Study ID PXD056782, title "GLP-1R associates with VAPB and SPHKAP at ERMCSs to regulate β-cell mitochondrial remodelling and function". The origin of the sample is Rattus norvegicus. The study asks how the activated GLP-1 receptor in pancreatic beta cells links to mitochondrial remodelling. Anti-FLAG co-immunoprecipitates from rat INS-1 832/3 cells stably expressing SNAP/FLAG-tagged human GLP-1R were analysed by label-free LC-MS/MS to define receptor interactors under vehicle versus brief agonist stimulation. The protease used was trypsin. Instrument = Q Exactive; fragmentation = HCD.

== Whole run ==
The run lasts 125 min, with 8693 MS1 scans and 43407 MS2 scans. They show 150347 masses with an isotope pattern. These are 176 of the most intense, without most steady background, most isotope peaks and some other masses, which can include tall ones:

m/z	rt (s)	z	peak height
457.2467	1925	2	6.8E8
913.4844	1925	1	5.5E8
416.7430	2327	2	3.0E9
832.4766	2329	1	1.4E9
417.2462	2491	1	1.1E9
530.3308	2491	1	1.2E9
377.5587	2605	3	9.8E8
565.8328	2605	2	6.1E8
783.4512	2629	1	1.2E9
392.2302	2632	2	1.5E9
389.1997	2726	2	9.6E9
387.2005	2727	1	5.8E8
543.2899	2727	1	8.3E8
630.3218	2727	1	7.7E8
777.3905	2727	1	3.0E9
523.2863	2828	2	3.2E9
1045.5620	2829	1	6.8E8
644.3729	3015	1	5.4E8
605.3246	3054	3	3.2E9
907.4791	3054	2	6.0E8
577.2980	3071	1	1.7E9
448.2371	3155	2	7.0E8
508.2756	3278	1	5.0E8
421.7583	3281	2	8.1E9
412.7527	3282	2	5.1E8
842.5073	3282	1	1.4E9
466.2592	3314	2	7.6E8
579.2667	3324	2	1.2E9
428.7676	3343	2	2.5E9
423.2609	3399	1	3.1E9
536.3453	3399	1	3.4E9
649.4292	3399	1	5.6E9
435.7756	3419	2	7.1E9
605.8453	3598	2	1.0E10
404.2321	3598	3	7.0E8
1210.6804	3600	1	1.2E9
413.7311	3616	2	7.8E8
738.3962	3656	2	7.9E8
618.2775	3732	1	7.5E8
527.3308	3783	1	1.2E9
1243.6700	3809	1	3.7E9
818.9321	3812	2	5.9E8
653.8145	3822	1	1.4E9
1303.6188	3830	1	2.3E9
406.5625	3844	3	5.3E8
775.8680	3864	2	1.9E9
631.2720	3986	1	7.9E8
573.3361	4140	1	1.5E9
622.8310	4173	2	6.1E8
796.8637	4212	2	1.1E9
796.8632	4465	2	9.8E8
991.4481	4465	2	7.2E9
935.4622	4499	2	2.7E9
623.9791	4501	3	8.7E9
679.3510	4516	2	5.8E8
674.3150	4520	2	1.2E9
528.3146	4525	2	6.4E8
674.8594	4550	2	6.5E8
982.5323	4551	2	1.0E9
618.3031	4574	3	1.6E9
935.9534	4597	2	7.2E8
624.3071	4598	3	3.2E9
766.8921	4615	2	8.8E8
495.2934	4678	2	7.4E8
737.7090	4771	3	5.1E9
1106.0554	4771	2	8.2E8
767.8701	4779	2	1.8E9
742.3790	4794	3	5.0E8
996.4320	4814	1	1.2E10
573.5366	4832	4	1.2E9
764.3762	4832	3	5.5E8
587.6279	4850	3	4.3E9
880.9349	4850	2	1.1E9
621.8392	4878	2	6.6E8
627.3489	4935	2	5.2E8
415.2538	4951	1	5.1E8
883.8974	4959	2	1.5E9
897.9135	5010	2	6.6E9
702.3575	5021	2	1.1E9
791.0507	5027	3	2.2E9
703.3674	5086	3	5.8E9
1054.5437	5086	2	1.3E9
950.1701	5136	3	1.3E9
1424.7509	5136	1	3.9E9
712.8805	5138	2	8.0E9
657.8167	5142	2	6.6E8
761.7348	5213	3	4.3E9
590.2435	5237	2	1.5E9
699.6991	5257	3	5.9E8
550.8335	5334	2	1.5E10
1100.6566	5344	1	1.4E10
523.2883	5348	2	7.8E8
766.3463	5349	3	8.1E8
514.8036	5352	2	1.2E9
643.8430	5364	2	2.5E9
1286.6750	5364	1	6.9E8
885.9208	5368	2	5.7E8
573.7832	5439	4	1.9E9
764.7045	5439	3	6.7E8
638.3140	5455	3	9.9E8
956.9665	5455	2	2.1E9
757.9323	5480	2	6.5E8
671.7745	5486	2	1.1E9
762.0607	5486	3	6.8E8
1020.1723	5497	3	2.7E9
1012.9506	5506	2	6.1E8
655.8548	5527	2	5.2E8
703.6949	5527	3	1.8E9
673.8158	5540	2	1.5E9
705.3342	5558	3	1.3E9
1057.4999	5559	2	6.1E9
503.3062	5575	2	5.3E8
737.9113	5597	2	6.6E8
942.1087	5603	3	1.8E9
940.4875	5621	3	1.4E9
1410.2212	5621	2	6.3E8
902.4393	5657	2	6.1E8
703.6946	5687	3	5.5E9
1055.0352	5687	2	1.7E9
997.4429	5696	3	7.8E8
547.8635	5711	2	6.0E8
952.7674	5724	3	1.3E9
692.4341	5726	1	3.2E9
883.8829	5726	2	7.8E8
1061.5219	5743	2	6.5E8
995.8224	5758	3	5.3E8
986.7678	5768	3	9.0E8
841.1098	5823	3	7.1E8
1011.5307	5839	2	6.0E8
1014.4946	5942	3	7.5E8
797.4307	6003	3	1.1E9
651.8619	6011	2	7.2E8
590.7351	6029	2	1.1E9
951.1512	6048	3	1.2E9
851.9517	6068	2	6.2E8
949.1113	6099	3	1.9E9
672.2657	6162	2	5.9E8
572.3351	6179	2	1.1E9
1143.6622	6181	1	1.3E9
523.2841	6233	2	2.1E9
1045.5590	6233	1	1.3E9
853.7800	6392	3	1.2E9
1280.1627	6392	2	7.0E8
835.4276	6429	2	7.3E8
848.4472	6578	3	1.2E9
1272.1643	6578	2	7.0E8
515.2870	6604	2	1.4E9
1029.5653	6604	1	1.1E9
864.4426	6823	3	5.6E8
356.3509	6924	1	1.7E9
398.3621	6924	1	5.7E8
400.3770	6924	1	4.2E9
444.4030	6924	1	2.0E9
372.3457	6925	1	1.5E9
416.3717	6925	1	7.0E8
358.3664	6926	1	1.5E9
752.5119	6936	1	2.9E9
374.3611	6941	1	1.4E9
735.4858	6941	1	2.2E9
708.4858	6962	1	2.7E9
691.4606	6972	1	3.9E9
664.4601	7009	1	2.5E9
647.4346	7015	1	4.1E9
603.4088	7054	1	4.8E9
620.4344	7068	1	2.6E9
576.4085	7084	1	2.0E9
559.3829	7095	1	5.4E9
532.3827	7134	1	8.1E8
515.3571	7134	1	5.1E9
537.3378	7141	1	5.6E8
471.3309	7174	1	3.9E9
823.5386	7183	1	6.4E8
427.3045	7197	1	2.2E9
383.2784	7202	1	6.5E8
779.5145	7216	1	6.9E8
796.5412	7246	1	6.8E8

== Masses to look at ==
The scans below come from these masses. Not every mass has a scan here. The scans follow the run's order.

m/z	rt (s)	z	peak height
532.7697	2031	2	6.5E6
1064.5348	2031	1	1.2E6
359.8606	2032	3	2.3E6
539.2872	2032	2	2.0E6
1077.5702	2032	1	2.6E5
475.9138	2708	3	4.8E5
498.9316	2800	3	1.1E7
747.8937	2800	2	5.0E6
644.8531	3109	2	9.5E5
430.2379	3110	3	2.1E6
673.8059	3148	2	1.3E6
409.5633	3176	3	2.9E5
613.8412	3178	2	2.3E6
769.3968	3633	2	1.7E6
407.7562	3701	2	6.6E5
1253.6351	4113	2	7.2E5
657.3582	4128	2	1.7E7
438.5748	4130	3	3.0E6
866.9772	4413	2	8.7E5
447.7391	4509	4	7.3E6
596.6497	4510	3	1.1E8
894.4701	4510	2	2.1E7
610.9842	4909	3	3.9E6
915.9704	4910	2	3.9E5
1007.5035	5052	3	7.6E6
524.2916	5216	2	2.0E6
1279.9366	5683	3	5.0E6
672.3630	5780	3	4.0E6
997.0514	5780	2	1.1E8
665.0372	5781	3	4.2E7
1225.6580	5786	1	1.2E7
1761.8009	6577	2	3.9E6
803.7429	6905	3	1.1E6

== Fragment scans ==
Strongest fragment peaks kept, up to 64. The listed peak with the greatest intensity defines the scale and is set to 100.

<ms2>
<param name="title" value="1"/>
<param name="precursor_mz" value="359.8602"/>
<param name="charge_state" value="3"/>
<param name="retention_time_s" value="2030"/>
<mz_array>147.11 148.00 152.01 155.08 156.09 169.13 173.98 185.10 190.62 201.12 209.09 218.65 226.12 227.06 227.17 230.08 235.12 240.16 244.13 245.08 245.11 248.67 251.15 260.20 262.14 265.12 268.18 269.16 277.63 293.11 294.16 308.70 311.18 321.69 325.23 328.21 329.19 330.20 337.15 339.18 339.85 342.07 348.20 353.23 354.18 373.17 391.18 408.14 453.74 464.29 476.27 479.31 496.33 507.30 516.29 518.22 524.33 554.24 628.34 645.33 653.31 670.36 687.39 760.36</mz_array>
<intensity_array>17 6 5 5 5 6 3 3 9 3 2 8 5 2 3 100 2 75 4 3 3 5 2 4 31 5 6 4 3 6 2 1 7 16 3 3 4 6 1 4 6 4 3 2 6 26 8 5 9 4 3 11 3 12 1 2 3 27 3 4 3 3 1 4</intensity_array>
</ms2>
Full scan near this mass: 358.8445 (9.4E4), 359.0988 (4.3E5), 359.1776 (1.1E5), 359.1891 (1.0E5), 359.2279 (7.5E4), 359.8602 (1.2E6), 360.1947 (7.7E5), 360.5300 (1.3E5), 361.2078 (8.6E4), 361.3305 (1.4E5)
Likeliest peptide: (carb)-KRPVYEDK
Match confidence: 0.85
Assignments:
147.11 → y1
262.14 → y2
391.18 → y3
554.24 → y4
277.63 → y4++
653.31 → y5
453.74 → y7++
328.21 → b2
524.33 → b4
687.39 → b5
244.13 → y2-H2O
245.11 → y2-NH3
373.17 → y3-H2O
311.18 → b2-NH3
156.09 → b2-NH3++
507.30 → b4-NH3
670.36 → b5-NH3
496.33 → a4
354.18 → precursor-NH3+++
353.23 → int. RPV
408.14 → int. YED
516.29 → int. RPVY

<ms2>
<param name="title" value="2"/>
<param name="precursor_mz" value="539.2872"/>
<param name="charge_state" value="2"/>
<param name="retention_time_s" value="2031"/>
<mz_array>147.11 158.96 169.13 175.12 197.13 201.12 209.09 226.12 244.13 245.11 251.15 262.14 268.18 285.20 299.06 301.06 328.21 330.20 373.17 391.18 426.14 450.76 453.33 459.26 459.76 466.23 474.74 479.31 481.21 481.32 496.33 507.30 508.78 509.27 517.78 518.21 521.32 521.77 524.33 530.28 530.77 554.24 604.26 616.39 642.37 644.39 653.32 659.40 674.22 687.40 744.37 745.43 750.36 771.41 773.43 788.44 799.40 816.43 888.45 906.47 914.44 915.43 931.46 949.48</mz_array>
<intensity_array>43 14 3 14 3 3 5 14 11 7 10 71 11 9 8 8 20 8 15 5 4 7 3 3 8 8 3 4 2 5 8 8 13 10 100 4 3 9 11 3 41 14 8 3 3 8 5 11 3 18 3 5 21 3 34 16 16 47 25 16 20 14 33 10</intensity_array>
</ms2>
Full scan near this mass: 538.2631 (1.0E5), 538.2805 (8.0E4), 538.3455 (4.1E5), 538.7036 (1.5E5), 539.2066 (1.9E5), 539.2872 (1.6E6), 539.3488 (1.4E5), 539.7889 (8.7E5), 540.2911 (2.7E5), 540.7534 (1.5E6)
Same neutral mass as scan 1, in a different charge state and at about the same time. Shared peaks include that scan's b2, b4, b5, y1, y2, y3, y4 and y5.
Likeliest peptide: (carb)-KRPVYEDK
Match confidence: 0.85
Assignments:
147.11 → y1
262.14 → y2
391.18 → y3
554.24 → y4
653.32 → y5
750.36 → y6
906.47 → y7
328.21 → b2
524.33 → b4
687.40 → b5
816.43 → b6
931.46 → b7
466.23 → b7++
244.13 → y2-H2O
245.11 → y2-NH3
373.17 → y3-H2O
888.45 → y7-H2O
507.30 → b4-NH3
799.40 → b6-NH3
914.44 → b7-NH3
496.33 → a4
659.40 → a5
788.44 → a6
530.28 → precursor-H2O++
530.77 → precursor-NH3++
169.13 → int. PV-CO
197.13 → int. PV
604.26 → int. PVYED

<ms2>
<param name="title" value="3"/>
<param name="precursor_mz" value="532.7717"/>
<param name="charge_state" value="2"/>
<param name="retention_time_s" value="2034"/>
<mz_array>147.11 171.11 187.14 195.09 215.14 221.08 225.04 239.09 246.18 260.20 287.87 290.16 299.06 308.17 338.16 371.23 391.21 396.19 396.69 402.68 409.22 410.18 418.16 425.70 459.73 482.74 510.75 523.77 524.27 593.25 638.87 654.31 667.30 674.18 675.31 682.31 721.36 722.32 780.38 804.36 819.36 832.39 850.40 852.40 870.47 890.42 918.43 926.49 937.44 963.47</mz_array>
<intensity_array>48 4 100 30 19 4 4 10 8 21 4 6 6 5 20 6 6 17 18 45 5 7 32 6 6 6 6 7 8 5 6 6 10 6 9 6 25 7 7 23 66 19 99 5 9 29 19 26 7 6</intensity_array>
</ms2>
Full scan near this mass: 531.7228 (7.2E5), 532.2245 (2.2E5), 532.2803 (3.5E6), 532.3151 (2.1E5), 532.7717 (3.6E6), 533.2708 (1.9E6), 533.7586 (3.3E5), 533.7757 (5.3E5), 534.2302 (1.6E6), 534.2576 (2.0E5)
Likeliest peptide: TLETNTHVK + a sodium ion in place of a proton (+21.982 Da) (site open)
Match confidence: 0.90
Assignments:
147.11 → y1
246.18 → y2
850.40 → y7
425.70 → y7++
963.47 → y8
215.14 → b2
682.31 → b6
819.36 → b7
410.18 → b7++
918.43 → b8
459.73 → b8++
832.39 → y7-H2O
187.14 → a2
654.31 → a6
523.77 → precursor-H2O++

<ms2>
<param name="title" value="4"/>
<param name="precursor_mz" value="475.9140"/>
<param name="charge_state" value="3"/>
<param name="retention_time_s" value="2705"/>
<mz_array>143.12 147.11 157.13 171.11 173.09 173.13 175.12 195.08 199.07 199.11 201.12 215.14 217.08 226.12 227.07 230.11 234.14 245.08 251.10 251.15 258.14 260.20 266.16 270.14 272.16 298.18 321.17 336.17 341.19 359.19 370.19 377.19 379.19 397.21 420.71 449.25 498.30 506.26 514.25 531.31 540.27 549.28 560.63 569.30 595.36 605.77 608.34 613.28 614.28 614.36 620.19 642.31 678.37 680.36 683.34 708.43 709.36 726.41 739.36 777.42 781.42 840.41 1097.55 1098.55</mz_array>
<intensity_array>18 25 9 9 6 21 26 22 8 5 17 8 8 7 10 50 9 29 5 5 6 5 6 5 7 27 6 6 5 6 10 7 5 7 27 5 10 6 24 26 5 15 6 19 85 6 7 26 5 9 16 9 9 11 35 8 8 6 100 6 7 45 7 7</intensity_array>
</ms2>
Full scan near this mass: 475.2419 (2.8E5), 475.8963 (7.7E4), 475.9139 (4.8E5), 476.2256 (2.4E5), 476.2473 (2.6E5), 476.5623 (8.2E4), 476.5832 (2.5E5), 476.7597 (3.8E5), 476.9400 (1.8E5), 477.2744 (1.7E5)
Likeliest peptide: TQVSGITPQHMAR
Match confidence: 0.99
Assignments:
175.12 → y1
377.19 → y3
514.25 → y4
642.31 → y5
739.36 → y6
370.19 → y6++
840.41 → y7
420.71 → y7++
1097.55 → y10
549.28 → y10++
230.11 → b2
540.27 → y10-H2O++
258.14 → int. SGI
272.16 → int. GIT
359.19 → int. SGIT
1098.55 → y10 isotope
Probable second peptide in the scan: SIRPDNMSEYSK/3 at m/z 476.23, with y1 147.11, b2 201.12, y2 234.14, y3 397.21, b5 569.30, y5 613.28, b6 683.34

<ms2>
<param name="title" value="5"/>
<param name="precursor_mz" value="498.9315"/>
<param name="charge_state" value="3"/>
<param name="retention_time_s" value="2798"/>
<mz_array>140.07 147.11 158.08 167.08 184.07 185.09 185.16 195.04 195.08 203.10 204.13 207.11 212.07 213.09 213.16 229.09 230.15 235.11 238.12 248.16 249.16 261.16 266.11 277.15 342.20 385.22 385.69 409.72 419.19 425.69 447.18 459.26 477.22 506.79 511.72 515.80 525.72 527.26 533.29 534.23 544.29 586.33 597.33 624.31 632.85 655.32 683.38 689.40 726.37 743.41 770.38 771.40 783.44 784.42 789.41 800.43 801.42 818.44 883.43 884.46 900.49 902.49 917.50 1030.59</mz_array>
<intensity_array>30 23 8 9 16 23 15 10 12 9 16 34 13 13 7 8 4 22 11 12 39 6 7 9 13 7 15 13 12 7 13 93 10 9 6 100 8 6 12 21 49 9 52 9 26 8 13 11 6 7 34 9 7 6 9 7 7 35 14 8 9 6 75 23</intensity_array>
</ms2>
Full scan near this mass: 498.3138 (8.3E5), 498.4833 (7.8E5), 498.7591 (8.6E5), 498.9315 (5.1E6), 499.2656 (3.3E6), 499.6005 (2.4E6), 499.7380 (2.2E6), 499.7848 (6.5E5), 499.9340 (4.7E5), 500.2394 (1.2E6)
Likeliest peptide: ETAYIVERPSTTK
Match confidence: 0.99
Assignments:
147.11 → y1
248.16 → y2
533.29 → y5
689.40 → y6
818.44 → y7
409.72 → y7++
917.50 → y8
459.26 → y8++
1030.59 → y9
515.80 → y9++
597.33 → y10++
632.85 → y11++
230.15 → y2-H2O
800.43 → y7-H2O
900.49 → y8-NH3
506.79 → y9-H2O++
213.09 → b2-H2O
447.18 → b4-H2O
203.10 → a2
167.08 → int. PS-H2O
185.09 → int. PS
185.16 → int. IV-CO
207.11 → int. AY-CO
213.16 → int. IV
235.11 → int. AY
249.16 → int. YI-CO
277.15 → int. YI
385.22 → int. VER

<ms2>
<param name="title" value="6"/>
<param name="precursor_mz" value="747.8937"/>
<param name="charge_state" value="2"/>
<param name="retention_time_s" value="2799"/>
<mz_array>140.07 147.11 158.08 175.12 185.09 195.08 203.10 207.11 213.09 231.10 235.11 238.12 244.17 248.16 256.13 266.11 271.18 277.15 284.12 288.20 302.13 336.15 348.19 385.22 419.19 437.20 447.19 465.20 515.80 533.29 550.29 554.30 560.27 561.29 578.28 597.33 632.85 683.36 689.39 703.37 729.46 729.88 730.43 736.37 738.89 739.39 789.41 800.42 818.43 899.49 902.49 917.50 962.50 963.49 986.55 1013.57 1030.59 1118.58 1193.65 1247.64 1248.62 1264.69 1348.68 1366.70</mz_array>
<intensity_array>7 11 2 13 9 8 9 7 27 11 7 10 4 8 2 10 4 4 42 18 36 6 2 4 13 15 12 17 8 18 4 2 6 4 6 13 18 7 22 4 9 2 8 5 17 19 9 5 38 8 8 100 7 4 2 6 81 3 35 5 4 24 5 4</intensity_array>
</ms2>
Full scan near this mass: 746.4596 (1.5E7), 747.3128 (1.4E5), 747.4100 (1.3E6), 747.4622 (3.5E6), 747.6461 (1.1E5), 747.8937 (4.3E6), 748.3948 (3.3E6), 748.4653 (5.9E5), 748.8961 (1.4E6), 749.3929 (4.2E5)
Same neutral mass as scan 5, at another charge and at about the same time. The peaks in common include that scan's y5, y6, y7, y8, y9, y9++, y10++ and y11++.
Likeliest peptide: ETAYIVERPSTTK
Match confidence: 0.99
Assignments:
147.11 → y1
248.16 → y2
533.29 → y5
689.39 → y6
818.43 → y7
917.50 → y8
1030.59 → y9
515.80 → y9++
1193.65 → y10
597.33 → y10++
1264.69 → y11
632.85 → y11++
231.10 → b2
302.13 → b3
465.20 → b4
578.28 → b5
962.50 → b8
1348.68 → b12
800.42 → y7-H2O
899.49 → y8-H2O
1013.57 → y9-NH3
213.09 → b2-H2O
284.12 → b3-H2O
447.19 → b4-H2O
560.27 → b5-H2O
203.10 → a2
437.20 → a4
550.29 → a5
738.89 → precursor-H2O++
185.09 → int. PS
207.11 → int. AY-CO
235.11 → int. AY
277.15 → int. YI
336.15 → int. TAY
348.19 → int. AYI
385.22 → int. VER
739.39 → precursor-H2O++ isotope

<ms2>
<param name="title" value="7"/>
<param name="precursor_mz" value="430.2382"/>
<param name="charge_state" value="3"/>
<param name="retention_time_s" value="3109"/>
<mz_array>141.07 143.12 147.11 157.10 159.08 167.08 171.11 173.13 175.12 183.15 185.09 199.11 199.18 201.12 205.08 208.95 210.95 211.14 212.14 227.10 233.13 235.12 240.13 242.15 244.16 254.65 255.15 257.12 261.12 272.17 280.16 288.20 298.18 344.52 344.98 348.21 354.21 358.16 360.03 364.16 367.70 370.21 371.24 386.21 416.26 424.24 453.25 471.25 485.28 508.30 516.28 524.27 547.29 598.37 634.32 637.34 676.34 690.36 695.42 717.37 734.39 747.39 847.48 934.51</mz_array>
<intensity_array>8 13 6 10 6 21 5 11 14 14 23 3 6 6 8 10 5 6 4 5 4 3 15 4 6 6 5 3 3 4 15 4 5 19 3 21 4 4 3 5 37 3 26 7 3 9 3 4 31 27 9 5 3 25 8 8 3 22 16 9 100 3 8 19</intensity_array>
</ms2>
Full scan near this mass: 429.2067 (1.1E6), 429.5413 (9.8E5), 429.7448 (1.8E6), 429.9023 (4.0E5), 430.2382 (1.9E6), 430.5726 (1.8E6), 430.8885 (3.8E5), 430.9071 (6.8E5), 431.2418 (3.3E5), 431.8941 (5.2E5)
Likeliest peptide: GTVPSLPEHPVR
Match confidence: 0.98
Assignments:
175.12 → y1
371.24 → y3
508.30 → y4
254.65 → y4++
637.34 → y5
734.39 → y6
367.70 → y6++
847.48 → y7
424.24 → y7++
934.51 → y8
516.28 → y9++
344.52 → y9+++
159.08 → b2
354.21 → y3-NH3
717.37 → y6-NH3
141.07 → b2-H2O
240.13 → b3-H2O
157.10 → int. PS-CO
167.08 → int. PS-H2O
173.13 → int. TV-CO
183.15 → int. LP-CO
185.09 → int. PS
199.11 → int. PE-CO
201.12 → int. TV
211.14 → int. LP
227.10 → int. PE
235.12 → int. HP
280.16 → int. TVP-H2O
298.18 → int. TVP
364.16 → int. PEH
524.27 → int. PSLPE

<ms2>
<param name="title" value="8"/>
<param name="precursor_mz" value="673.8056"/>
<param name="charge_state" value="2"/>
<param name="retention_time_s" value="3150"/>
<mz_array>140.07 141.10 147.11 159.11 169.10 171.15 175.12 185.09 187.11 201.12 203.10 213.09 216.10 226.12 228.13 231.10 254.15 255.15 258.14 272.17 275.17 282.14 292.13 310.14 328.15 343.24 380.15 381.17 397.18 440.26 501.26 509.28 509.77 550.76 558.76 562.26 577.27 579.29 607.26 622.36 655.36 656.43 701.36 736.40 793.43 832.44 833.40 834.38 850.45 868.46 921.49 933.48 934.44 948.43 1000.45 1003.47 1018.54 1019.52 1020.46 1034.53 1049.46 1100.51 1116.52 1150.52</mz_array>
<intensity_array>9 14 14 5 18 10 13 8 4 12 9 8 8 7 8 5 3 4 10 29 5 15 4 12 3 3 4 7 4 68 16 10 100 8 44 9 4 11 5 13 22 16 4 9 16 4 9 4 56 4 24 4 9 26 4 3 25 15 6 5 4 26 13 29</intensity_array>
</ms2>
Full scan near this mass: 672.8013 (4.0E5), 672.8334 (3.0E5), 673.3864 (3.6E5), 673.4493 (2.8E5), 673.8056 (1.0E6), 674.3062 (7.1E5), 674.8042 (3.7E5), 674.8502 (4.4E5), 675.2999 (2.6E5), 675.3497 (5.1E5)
Likeliest peptide: ETPAGGNLS(ph)PAPR
Match confidence: 0.99
Assignments:
175.12 → y1
272.17 → y2
440.26 → y4
607.26 → y5
834.38 → y7
948.43 → y9
1116.52 → y11
558.76 → y11++
231.10 → b2
328.15 → b3
255.15 → y2-NH3
509.28 → y5-H3PO4
622.36 → y6-H3PO4
793.43 → y8-H3PO4
850.45 → y9-H3PO4
921.49 → y10-H3PO4
1018.54 → y11-H3PO4
509.77 → y11-H3PO4++
213.09 → b2-H2O
310.14 → b3-H2O
381.17 → b4-H2O
203.10 → a2
141.10 → int. PA-CO
169.10 → int. PA
226.12 → int. PAG
228.13 → int. NL
397.18 → int. PAGGN

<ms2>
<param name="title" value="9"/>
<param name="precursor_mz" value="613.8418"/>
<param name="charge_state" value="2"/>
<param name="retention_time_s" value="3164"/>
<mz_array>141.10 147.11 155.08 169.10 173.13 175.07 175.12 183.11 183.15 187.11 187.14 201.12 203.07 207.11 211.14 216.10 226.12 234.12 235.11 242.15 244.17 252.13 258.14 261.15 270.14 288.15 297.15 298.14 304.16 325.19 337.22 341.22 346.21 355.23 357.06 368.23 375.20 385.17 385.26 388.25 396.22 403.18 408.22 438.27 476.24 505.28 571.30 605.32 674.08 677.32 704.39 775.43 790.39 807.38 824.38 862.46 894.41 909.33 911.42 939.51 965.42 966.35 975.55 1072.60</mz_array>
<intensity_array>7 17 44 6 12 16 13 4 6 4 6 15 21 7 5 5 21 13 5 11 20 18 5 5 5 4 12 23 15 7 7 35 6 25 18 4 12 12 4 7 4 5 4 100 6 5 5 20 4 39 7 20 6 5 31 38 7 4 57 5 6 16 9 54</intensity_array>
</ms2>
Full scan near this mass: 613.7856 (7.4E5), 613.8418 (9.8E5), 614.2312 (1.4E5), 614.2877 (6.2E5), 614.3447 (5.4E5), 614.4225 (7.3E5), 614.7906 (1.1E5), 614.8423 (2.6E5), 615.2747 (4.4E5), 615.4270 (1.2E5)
Likeliest peptide: GPPLSAVSTAAQK
Match confidence: 0.99
Assignments:
147.11 → y1
346.21 → y3
605.32 → y6
704.39 → y7
775.43 → y8
862.46 → y9
975.55 → y10
1072.60 → y11
155.08 → b2
252.13 → b3
258.14 → y2-NH3
234.12 → b3-H2O
505.28 → b6-H2O
270.14 → int. VST-H2O
288.15 → int. VST

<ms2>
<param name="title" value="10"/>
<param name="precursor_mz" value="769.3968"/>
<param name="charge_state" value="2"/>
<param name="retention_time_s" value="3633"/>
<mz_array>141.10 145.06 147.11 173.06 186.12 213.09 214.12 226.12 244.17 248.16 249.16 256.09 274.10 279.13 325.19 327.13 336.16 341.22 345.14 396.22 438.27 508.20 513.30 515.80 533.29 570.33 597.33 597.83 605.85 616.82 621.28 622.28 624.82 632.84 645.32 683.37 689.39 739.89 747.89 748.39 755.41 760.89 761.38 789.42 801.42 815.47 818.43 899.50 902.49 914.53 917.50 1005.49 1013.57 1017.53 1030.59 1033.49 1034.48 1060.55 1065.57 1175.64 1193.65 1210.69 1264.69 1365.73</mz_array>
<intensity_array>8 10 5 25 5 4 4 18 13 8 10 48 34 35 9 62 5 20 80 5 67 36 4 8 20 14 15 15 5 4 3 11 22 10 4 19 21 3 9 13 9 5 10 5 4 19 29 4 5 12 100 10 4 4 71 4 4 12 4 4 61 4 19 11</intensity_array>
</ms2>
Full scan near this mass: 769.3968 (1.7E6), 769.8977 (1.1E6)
Relative to scan 6, the neutral mass is about 43.01 Da heavier. Recurring here: scan 6's y7, y8, y9, y9++, y10, y10++, y11 and y11++. Shifted by that mass: scan 6's b2 to 274.10, b3 to 345.14, b4 to 508.20, b5 to 621.28, b8 to 1005.49.
Likeliest peptide: (carb)-ETAYIVERPSTTK
Match confidence: 0.90
Assignments:
147.11 → y1
248.16 → y2
533.29 → y5
689.39 → y6
818.43 → y7
917.50 → y8
1030.59 → y9
515.80 → y9++
1193.65 → y10
597.33 → y10++
1264.69 → y11
632.84 → y11++
1365.73 → y12
683.37 → y12++
173.06 → b1
274.10 → b2
345.14 → b3
508.20 → b4
621.28 → b5
1005.49 → b8
899.50 → y8-H2O
1013.57 → y9-NH3
1175.64 → y10-H2O
256.09 → b2-H2O
327.13 → b3-H2O
145.06 → a1
760.89 → precursor-NH3++
336.16 → int. TAY
597.83 → y10++ isotope

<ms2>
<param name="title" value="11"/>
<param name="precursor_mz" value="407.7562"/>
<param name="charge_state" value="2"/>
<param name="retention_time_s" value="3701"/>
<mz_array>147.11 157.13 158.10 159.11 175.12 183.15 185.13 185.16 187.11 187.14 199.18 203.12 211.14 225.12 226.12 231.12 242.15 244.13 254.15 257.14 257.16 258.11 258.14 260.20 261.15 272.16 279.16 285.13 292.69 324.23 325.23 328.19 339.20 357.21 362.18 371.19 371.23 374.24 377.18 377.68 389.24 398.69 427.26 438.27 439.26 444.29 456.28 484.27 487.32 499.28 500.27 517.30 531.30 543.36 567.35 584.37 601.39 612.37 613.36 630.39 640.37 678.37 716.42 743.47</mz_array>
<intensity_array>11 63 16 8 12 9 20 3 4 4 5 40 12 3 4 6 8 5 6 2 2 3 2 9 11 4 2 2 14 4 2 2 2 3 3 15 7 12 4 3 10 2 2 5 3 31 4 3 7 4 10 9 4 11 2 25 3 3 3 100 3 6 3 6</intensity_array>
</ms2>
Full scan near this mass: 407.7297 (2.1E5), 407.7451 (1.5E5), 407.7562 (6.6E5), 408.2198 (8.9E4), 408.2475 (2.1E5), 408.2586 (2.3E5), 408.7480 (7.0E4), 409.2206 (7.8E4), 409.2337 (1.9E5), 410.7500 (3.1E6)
Likeliest peptide: ALLQELK
Match confidence: 0.70
Not ruled out: AILQELK [0.30]
Assignments (best match):
147.11 → y1
260.20 → y2
389.24 → y3
517.30 → y4
630.39 → y5
743.47 → y6
185.13 → b2
371.23 → y3-H2O
499.28 → y4-H2O
500.27 → y4-NH3
612.37 → y5-H2O
157.13 → a2
242.15 → int. LQ
258.11 → int. QE
371.19 → int. LQE

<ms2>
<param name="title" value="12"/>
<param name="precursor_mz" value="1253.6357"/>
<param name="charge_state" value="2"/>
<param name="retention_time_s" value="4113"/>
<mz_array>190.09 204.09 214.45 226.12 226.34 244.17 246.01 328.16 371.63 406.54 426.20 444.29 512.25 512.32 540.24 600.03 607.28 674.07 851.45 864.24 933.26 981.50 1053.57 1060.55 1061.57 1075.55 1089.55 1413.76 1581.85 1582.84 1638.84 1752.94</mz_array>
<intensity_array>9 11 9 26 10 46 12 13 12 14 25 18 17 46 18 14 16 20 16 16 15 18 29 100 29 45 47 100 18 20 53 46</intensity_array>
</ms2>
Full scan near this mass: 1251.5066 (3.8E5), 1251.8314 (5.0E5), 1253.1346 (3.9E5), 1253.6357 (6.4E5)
Likeliest peptide: QGAAPQAENGPAPGLAATTSVATEAPK picked at isotope +1
Match confidence: 0.90
Assignments:
244.17 → y2
1075.55 → y11
1413.76 → y15
1581.85 → y17
1638.84 → y18
1089.55 → y23++
328.16 → b4
607.28 → b7-NH3
226.12 → int. PQ
426.20 → int. PQAE
1582.84 → y17 isotope

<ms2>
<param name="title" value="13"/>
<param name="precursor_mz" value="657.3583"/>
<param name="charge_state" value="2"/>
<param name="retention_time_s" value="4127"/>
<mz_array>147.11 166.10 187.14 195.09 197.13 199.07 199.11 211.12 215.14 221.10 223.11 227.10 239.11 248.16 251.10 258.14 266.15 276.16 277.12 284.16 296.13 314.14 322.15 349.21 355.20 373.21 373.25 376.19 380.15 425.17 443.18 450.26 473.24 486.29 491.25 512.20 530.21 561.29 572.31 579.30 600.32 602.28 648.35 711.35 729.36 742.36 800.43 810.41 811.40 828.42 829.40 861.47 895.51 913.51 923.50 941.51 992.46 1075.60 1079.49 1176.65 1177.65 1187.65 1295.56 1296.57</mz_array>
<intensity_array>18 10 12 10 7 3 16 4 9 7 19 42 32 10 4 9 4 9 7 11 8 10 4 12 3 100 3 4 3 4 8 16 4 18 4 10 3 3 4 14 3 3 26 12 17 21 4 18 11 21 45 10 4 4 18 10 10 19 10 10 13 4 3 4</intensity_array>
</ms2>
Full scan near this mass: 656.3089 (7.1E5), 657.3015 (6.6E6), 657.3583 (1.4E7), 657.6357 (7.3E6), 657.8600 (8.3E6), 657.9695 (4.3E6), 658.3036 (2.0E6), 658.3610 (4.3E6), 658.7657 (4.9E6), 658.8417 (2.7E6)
Likeliest peptide: HTTIFEVLPQ(deam)K
Match confidence: 0.99
Assignments:
147.11 → y1
276.16 → y2
373.21 → y3
486.29 → y4
861.47 → y7
1075.60 → y9
1176.65 → y10
239.11 → b2
600.32 → b5
729.36 → b6
828.42 → b7
941.51 → b8
258.14 → y2-H2O
355.20 → y3-H2O
221.10 → b2-H2O
322.15 → b3-H2O
810.41 → b7-H2O
923.50 → b8-H2O
211.12 → a2
800.43 → a7
913.51 → a8
648.35 → precursor-H2O++
187.14 → int. TI-CO
197.13 → int. TI-H2O
199.11 → int. PQ(deam)-CO
215.14 → int. TI
227.10 → int. PQ(deam)
277.12 → int. FE
376.19 → int. FEV
491.25 → int. TIFE
1177.65 → y10 isotope

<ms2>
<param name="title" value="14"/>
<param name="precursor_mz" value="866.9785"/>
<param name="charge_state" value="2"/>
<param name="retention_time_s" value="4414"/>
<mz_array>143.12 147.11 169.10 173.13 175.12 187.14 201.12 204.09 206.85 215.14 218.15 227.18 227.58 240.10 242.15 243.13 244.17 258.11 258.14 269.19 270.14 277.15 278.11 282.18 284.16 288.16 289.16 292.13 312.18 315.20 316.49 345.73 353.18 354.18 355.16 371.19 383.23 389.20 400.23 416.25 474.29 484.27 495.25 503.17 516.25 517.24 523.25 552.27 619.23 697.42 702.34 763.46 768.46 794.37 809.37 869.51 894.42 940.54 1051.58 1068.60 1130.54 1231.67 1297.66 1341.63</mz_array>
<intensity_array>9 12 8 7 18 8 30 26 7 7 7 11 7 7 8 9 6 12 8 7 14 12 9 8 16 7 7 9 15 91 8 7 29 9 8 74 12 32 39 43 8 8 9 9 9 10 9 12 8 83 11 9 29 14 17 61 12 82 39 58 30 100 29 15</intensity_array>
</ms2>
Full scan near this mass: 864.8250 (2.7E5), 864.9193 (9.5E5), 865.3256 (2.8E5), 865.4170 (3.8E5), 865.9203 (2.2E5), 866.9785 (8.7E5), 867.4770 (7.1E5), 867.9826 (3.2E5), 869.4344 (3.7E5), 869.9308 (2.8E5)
Likeliest peptide: ISSTLYQATAPALTPAK
Match confidence: 0.99
Assignments:
147.11 → y1
218.15 → y2
315.20 → y3
416.25 → y4
697.42 → y7
768.46 → y8
869.51 → y9
940.54 → y10
1068.60 → y11
1231.67 → y12
201.12 → b2
288.16 → b3
389.20 → b4
1051.58 → y11-NH3
270.14 → b3-H2O
371.19 → b4-H2O
484.27 → b5-H2O
173.13 → a2
169.10 → int. AP
187.14 → int. TL-CO
215.14 → int. TL
277.15 → int. LY
282.18 → int. PAL
292.13 → int. YQ
383.23 → int. PALT

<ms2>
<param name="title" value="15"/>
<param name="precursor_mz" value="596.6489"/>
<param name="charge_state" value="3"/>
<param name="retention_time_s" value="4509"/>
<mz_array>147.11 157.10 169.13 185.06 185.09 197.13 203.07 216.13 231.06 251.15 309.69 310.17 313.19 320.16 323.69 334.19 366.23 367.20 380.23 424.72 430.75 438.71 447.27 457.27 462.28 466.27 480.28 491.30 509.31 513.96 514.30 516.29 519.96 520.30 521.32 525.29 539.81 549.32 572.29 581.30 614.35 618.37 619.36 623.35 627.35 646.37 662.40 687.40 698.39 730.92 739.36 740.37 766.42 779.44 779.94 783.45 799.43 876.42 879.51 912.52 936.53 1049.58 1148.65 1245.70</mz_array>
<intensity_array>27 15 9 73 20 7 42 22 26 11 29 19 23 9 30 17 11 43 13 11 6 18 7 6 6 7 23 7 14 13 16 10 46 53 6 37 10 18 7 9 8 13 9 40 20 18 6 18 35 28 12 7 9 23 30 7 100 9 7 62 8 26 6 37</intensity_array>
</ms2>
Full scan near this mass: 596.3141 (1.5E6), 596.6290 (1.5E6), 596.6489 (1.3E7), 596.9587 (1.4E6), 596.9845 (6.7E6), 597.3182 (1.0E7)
Likeliest peptide: DDPSKPVHLTAFLGYK
Match confidence: 0.99
Assignments:
147.11 → y1
310.17 → y2
367.20 → y3
480.28 → y4
627.35 → y5
698.39 → y6
799.43 → y7
912.52 → y8
1049.58 → y9
525.29 → y9++
1148.65 → y10
1245.70 → y11
623.35 → y11++
687.40 → y12++
730.92 → y13++
779.44 → y14++
519.96 → y14+++
231.06 → b2
739.36 → b7
876.42 → b8
438.71 → b8++
581.30 → b11++
516.29 → y9-H2O++
614.35 → y11-H2O++
572.29 → b11-H2O++
203.07 → a2
157.10 → int. PS-CO
169.13 → int. PV-CO
185.09 → int. PS
197.13 → int. PV
216.13 → int. SK
251.15 → int. HL
313.19 → int. PSK
320.16 → int. TAF
334.19 → int. PVH
447.27 → int. PVHL
462.28 → int. KPVH
509.31 → int. PSKPV
646.37 → int. PSKPVH
520.30 → y14+++ isotope
779.94 → y14++ isotope

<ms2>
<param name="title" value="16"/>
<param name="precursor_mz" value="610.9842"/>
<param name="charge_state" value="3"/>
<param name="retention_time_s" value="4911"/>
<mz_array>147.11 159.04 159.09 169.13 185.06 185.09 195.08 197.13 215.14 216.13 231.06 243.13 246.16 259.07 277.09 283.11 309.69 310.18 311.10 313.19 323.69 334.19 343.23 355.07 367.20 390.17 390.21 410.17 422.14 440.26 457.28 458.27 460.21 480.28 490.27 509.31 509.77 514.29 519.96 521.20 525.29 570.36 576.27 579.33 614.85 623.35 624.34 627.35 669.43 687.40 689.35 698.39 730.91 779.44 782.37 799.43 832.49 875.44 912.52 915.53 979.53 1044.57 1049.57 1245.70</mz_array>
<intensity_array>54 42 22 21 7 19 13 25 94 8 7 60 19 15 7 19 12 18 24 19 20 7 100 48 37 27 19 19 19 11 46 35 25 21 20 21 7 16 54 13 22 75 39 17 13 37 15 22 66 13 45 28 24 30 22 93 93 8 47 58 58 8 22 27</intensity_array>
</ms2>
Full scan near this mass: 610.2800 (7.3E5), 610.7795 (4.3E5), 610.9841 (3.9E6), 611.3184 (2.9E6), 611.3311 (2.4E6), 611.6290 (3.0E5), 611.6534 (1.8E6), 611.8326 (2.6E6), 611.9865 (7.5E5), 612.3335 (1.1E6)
Relative to scan 15, this peptide measures about 43.01 Da heavier. Shared peaks include that scan's y9, y9++, y11, y11++, y12++, y13++, y14++ and y14+++. Moved by the same mass: that scan's b7 to 782.37.
Likeliest peptide: (carb)-DDPSKPVHLTAFLGYK
Match confidence: 0.90
Assignments:
147.11 → y1
310.18 → y2
367.20 → y3
480.28 → y4
627.35 → y5
698.39 → y6
799.43 → y7
912.52 → y8
1049.57 → y9
525.29 → y9++
1245.70 → y11
623.35 → y11++
687.40 → y12++
730.91 → y13++
779.44 → y14++
519.96 → y14+++
159.04 → b1
782.37 → b7
313.19 → int. PSK
334.19 → int. PVH
509.31 → int. PSKPV

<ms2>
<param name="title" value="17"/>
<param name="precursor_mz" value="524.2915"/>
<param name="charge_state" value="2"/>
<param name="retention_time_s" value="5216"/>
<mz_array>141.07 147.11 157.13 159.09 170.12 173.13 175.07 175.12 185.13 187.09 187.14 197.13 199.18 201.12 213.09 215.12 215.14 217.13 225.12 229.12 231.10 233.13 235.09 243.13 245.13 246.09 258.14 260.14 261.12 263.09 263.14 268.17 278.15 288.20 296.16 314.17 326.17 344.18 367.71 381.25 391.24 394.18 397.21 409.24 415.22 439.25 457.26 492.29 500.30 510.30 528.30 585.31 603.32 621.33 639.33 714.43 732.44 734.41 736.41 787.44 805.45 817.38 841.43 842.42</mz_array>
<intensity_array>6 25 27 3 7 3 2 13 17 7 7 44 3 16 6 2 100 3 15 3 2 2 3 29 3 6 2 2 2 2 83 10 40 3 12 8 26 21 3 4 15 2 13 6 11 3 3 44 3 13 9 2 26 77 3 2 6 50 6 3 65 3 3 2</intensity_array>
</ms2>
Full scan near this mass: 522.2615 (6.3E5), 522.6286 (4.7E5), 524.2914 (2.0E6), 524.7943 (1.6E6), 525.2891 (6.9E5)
Likeliest peptide: ELALETLMK
Match confidence: 0.99
Assignments:
147.11 → y1
278.15 → y2
391.24 → y3
492.29 → y4
621.33 → y5
734.41 → y6
367.71 → y6++
805.45 → y7
243.13 → b2
314.17 → b3
260.14 → y2-H2O
261.12 → y2-NH3
603.32 → y5-H2O
787.44 → y7-H2O
225.12 → b2-H2O
296.16 → b3-H2O
409.24 → b4-H2O
639.33 → b6-H2O
215.14 → a2
157.13 → int. LA-CO
185.13 → int. LA
213.09 → int. ET-H2O
217.13 → int. LM-CO
231.10 → int. ET
245.13 → int. LM
326.17 → int. LET-H2O
344.18 → int. LET
415.22 → int. ALET
457.26 → int. LETL

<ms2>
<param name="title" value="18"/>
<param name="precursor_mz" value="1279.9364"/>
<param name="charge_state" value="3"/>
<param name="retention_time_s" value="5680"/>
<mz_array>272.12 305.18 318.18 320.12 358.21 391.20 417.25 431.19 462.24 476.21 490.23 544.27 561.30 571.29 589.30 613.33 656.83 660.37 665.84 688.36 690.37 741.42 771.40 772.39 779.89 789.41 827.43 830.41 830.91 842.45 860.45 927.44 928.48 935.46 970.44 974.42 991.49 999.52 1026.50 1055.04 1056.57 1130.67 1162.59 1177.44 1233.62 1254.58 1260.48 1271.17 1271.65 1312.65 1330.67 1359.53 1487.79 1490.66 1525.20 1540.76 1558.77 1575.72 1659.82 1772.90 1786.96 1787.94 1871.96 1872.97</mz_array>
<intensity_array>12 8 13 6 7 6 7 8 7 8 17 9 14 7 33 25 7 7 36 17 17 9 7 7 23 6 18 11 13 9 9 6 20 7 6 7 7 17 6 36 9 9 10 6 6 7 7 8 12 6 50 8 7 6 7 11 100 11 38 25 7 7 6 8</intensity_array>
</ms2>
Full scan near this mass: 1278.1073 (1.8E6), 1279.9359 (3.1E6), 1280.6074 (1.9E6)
Likeliest peptide: VGDFGLVTAMDQ(deam)DEEEQTVLTPMPAYATHTGQVGTK
Match confidence: 0.40
Not ruled out: VGDFGLVTAMDQDEEEQ(deam)TVLTPMPAYATHTGQVGTK [0.35]; VGDFGLVTAMDQDEEEQTVLTPMPAYATHTGQVGTK picked at isotope +1 [0.15]
Assignments (best match):
305.18 → y3
690.37 → y7
827.43 → y8
928.48 → y9
999.52 → y10
1162.59 → y11
1233.62 → y12
1330.67 → y13
665.84 → y13++
1558.77 → y15
779.89 → y15++
1659.82 → y16
830.41 → y16++
1772.90 → y17
1871.96 → y18
1525.20 → y28++
1575.72 → y29++
272.12 → b3
476.21 → b5
589.30 → b6
688.36 → b7
789.41 → b8
860.45 → b9
991.49 → b10
1312.65 → y13-H2O
656.83 → y13-H2O++
1540.76 → y15-H2O
571.29 → b6-H2O
771.40 → b8-H2O
842.45 → b9-H2O
561.30 → a6
318.18 → int. FGL
320.12 → int. GDF
417.25 → int. FGLV
830.91 → y16++ isotope
1872.97 → y18 isotope

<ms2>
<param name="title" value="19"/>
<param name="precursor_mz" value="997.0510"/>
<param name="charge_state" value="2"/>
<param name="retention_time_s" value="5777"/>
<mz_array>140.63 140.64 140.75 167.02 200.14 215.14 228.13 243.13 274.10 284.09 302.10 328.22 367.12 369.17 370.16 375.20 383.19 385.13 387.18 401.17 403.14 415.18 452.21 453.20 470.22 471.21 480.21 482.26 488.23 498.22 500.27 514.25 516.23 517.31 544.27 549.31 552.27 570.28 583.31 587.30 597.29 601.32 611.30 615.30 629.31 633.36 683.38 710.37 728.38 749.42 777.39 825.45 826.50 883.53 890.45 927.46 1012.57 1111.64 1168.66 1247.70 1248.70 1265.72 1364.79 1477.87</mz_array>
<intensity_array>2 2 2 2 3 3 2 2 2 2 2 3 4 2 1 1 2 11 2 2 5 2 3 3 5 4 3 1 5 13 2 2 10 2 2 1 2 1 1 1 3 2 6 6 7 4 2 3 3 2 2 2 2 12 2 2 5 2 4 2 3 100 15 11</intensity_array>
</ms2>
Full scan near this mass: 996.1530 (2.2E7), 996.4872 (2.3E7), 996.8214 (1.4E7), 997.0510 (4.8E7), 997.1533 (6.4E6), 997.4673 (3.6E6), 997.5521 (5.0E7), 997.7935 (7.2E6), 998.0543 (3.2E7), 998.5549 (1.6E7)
Likeliest peptide: EGDTIIVPGVEGPIVTQIR
Match confidence: 0.99
Assignments:
517.31 → y4
826.50 → y7
883.53 → y8
1012.57 → y9
1111.64 → y10
1168.66 → y11
1265.72 → y12
633.36 → y12++
1364.79 → y13
1477.87 → y14
302.10 → b3
403.14 → b4
516.23 → b5
629.31 → b6
728.38 → b7
1247.70 → y12-H2O
1248.70 → y12-NH3
284.09 → b3-H2O
385.13 → b4-H2O
498.22 → b5-H2O
611.30 → b6-H2O
710.37 → b7-H2O
274.10 → a3
488.23 → a5
601.32 → a6
215.14 → int. TI
328.22 → int. TII
383.19 → int. PGVE
387.18 → int. GDTI

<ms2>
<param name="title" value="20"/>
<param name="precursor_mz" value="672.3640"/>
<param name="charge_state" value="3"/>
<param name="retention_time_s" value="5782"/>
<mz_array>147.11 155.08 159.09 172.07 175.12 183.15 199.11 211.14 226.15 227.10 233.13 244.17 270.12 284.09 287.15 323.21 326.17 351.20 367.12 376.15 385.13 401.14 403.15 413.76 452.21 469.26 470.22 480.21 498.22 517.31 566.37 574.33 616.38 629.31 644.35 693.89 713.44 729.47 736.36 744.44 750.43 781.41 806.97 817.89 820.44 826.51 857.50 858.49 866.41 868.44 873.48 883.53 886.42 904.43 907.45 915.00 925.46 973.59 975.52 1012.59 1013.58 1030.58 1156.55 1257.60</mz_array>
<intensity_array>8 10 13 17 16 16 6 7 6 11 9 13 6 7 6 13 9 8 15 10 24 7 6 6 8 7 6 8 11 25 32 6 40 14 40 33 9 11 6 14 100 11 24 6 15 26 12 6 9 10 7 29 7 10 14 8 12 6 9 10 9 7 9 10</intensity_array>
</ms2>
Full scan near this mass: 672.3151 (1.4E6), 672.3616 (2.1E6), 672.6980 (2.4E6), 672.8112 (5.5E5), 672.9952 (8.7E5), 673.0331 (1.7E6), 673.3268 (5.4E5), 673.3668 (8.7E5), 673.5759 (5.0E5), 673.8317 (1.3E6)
Likeliest peptide: unidentified

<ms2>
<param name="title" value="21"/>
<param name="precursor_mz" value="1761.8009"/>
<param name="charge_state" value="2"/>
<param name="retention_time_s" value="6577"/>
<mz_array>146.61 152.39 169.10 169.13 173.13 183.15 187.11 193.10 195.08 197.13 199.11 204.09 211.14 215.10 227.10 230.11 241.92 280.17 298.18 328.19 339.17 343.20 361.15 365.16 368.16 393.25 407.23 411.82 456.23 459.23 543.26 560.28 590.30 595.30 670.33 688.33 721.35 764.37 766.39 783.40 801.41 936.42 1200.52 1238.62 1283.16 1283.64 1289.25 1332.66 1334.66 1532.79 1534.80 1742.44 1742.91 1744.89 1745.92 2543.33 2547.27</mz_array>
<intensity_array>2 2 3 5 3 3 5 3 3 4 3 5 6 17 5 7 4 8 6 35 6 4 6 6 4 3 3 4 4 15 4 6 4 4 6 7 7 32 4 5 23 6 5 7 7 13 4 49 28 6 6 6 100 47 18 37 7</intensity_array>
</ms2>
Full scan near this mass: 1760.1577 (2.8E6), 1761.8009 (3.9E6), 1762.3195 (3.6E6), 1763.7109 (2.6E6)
Likeliest peptide: not identified

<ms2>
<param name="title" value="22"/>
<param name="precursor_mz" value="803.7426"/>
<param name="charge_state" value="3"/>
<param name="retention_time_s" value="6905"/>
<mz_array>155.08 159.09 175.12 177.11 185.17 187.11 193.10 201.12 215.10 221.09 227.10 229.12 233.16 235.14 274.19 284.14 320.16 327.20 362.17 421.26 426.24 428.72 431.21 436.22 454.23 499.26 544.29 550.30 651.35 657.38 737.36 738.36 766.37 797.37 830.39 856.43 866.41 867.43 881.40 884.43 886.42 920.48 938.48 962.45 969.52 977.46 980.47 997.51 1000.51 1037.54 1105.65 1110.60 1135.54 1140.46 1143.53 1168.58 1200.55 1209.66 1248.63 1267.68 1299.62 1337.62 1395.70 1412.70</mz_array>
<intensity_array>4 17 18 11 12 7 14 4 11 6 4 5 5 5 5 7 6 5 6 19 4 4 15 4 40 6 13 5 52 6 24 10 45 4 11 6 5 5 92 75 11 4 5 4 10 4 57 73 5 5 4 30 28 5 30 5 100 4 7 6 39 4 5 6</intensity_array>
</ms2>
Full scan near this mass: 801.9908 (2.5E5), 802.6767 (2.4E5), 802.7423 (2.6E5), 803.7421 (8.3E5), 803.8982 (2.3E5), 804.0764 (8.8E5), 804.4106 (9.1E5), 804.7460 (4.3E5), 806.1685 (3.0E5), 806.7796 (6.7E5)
Likeliest peptide: PGLGEPWFIIVGYVDDTEFVR
Match confidence: 0.99
Assignments:
175.12 → y1
274.19 → y2
421.26 → y3
550.30 → y4
651.35 → y5
766.37 → y6
881.40 → y7
980.47 → y8
1143.53 → y9
1200.55 → y10
1299.62 → y11
1412.70 → y12
155.08 → b2
454.23 → b5
737.36 → b7
884.43 → b8
997.51 → b9
1110.60 → b10
1209.66 → b11
962.45 → y8-H2O
436.22 → b5-H2O
426.24 → a5
856.43 → a8
969.52 → a9
187.11 → int. VD-CO
193.10 → int. GY-CO
215.10 → int. VD
221.09 → int. GY
227.10 → int. EP
284.14 → int. PW
320.16 → int. VGY
431.21 → int. PWF
544.29 → int. PWFI
657.38 → int. PWFII
159.09 → immonium W

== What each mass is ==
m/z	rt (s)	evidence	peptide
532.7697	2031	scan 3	TLETNTHVK with a sodium ion in place of a proton (+21.982 Da) (unlocalised)
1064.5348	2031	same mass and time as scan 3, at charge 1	TLETNTHVK with a sodium ion in place of a proton (+21.982 Da) (unlocalised)
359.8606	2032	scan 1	(carb)-KRPVYEDK
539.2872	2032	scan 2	(carb)-KRPVYEDK
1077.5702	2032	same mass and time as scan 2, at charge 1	(carb)-KRPVYEDK
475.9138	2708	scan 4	TQVSGITPQHMAR
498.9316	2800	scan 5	ETAYIVERPSTTK
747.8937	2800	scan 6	ETAYIVERPSTTK
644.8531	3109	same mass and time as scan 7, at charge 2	GTVPSLPEHPVR
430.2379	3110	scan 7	GTVPSLPEHPVR
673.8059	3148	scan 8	ETPAGGNLS(ph)PAPR
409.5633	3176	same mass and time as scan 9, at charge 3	GPPLSAVSTAAQK
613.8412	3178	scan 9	GPPLSAVSTAAQK
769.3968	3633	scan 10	(carb)-ETAYIVERPSTTK
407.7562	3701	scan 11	ALLQELK (I or L uncertain)
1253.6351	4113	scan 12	QGAAPQAENGPAPGLAATTSVATEAPK picked at isotope +1
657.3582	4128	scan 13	HTTIFEVLPQ(deam)K
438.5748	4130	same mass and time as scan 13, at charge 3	HTTIFEVLPQ(deam)K
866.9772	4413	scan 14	ISSTLYQATAPALTPAK
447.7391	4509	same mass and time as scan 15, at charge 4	DDPSKPVHLTAFLGYK
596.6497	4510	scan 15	DDPSKPVHLTAFLGYK
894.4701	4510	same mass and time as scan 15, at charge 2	DDPSKPVHLTAFLGYK
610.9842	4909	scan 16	(carb)-DDPSKPVHLTAFLGYK
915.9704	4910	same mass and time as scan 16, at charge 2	(carb)-DDPSKPVHLTAFLGYK
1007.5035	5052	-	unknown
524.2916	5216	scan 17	ELALETLMK
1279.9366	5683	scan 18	VGDFGLVTAMDQ(deam)DEEEQTVLTPMPAYATHTGQVGTK (uncertain)
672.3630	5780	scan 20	unknown
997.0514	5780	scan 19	EGDTIIVPGVEGPIVTQIR
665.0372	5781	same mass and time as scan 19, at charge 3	EGDTIIVPGVEGPIVTQIR
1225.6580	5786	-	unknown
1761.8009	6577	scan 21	unknown
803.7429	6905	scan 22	PGLGEPWFIIVGYVDDTEFVR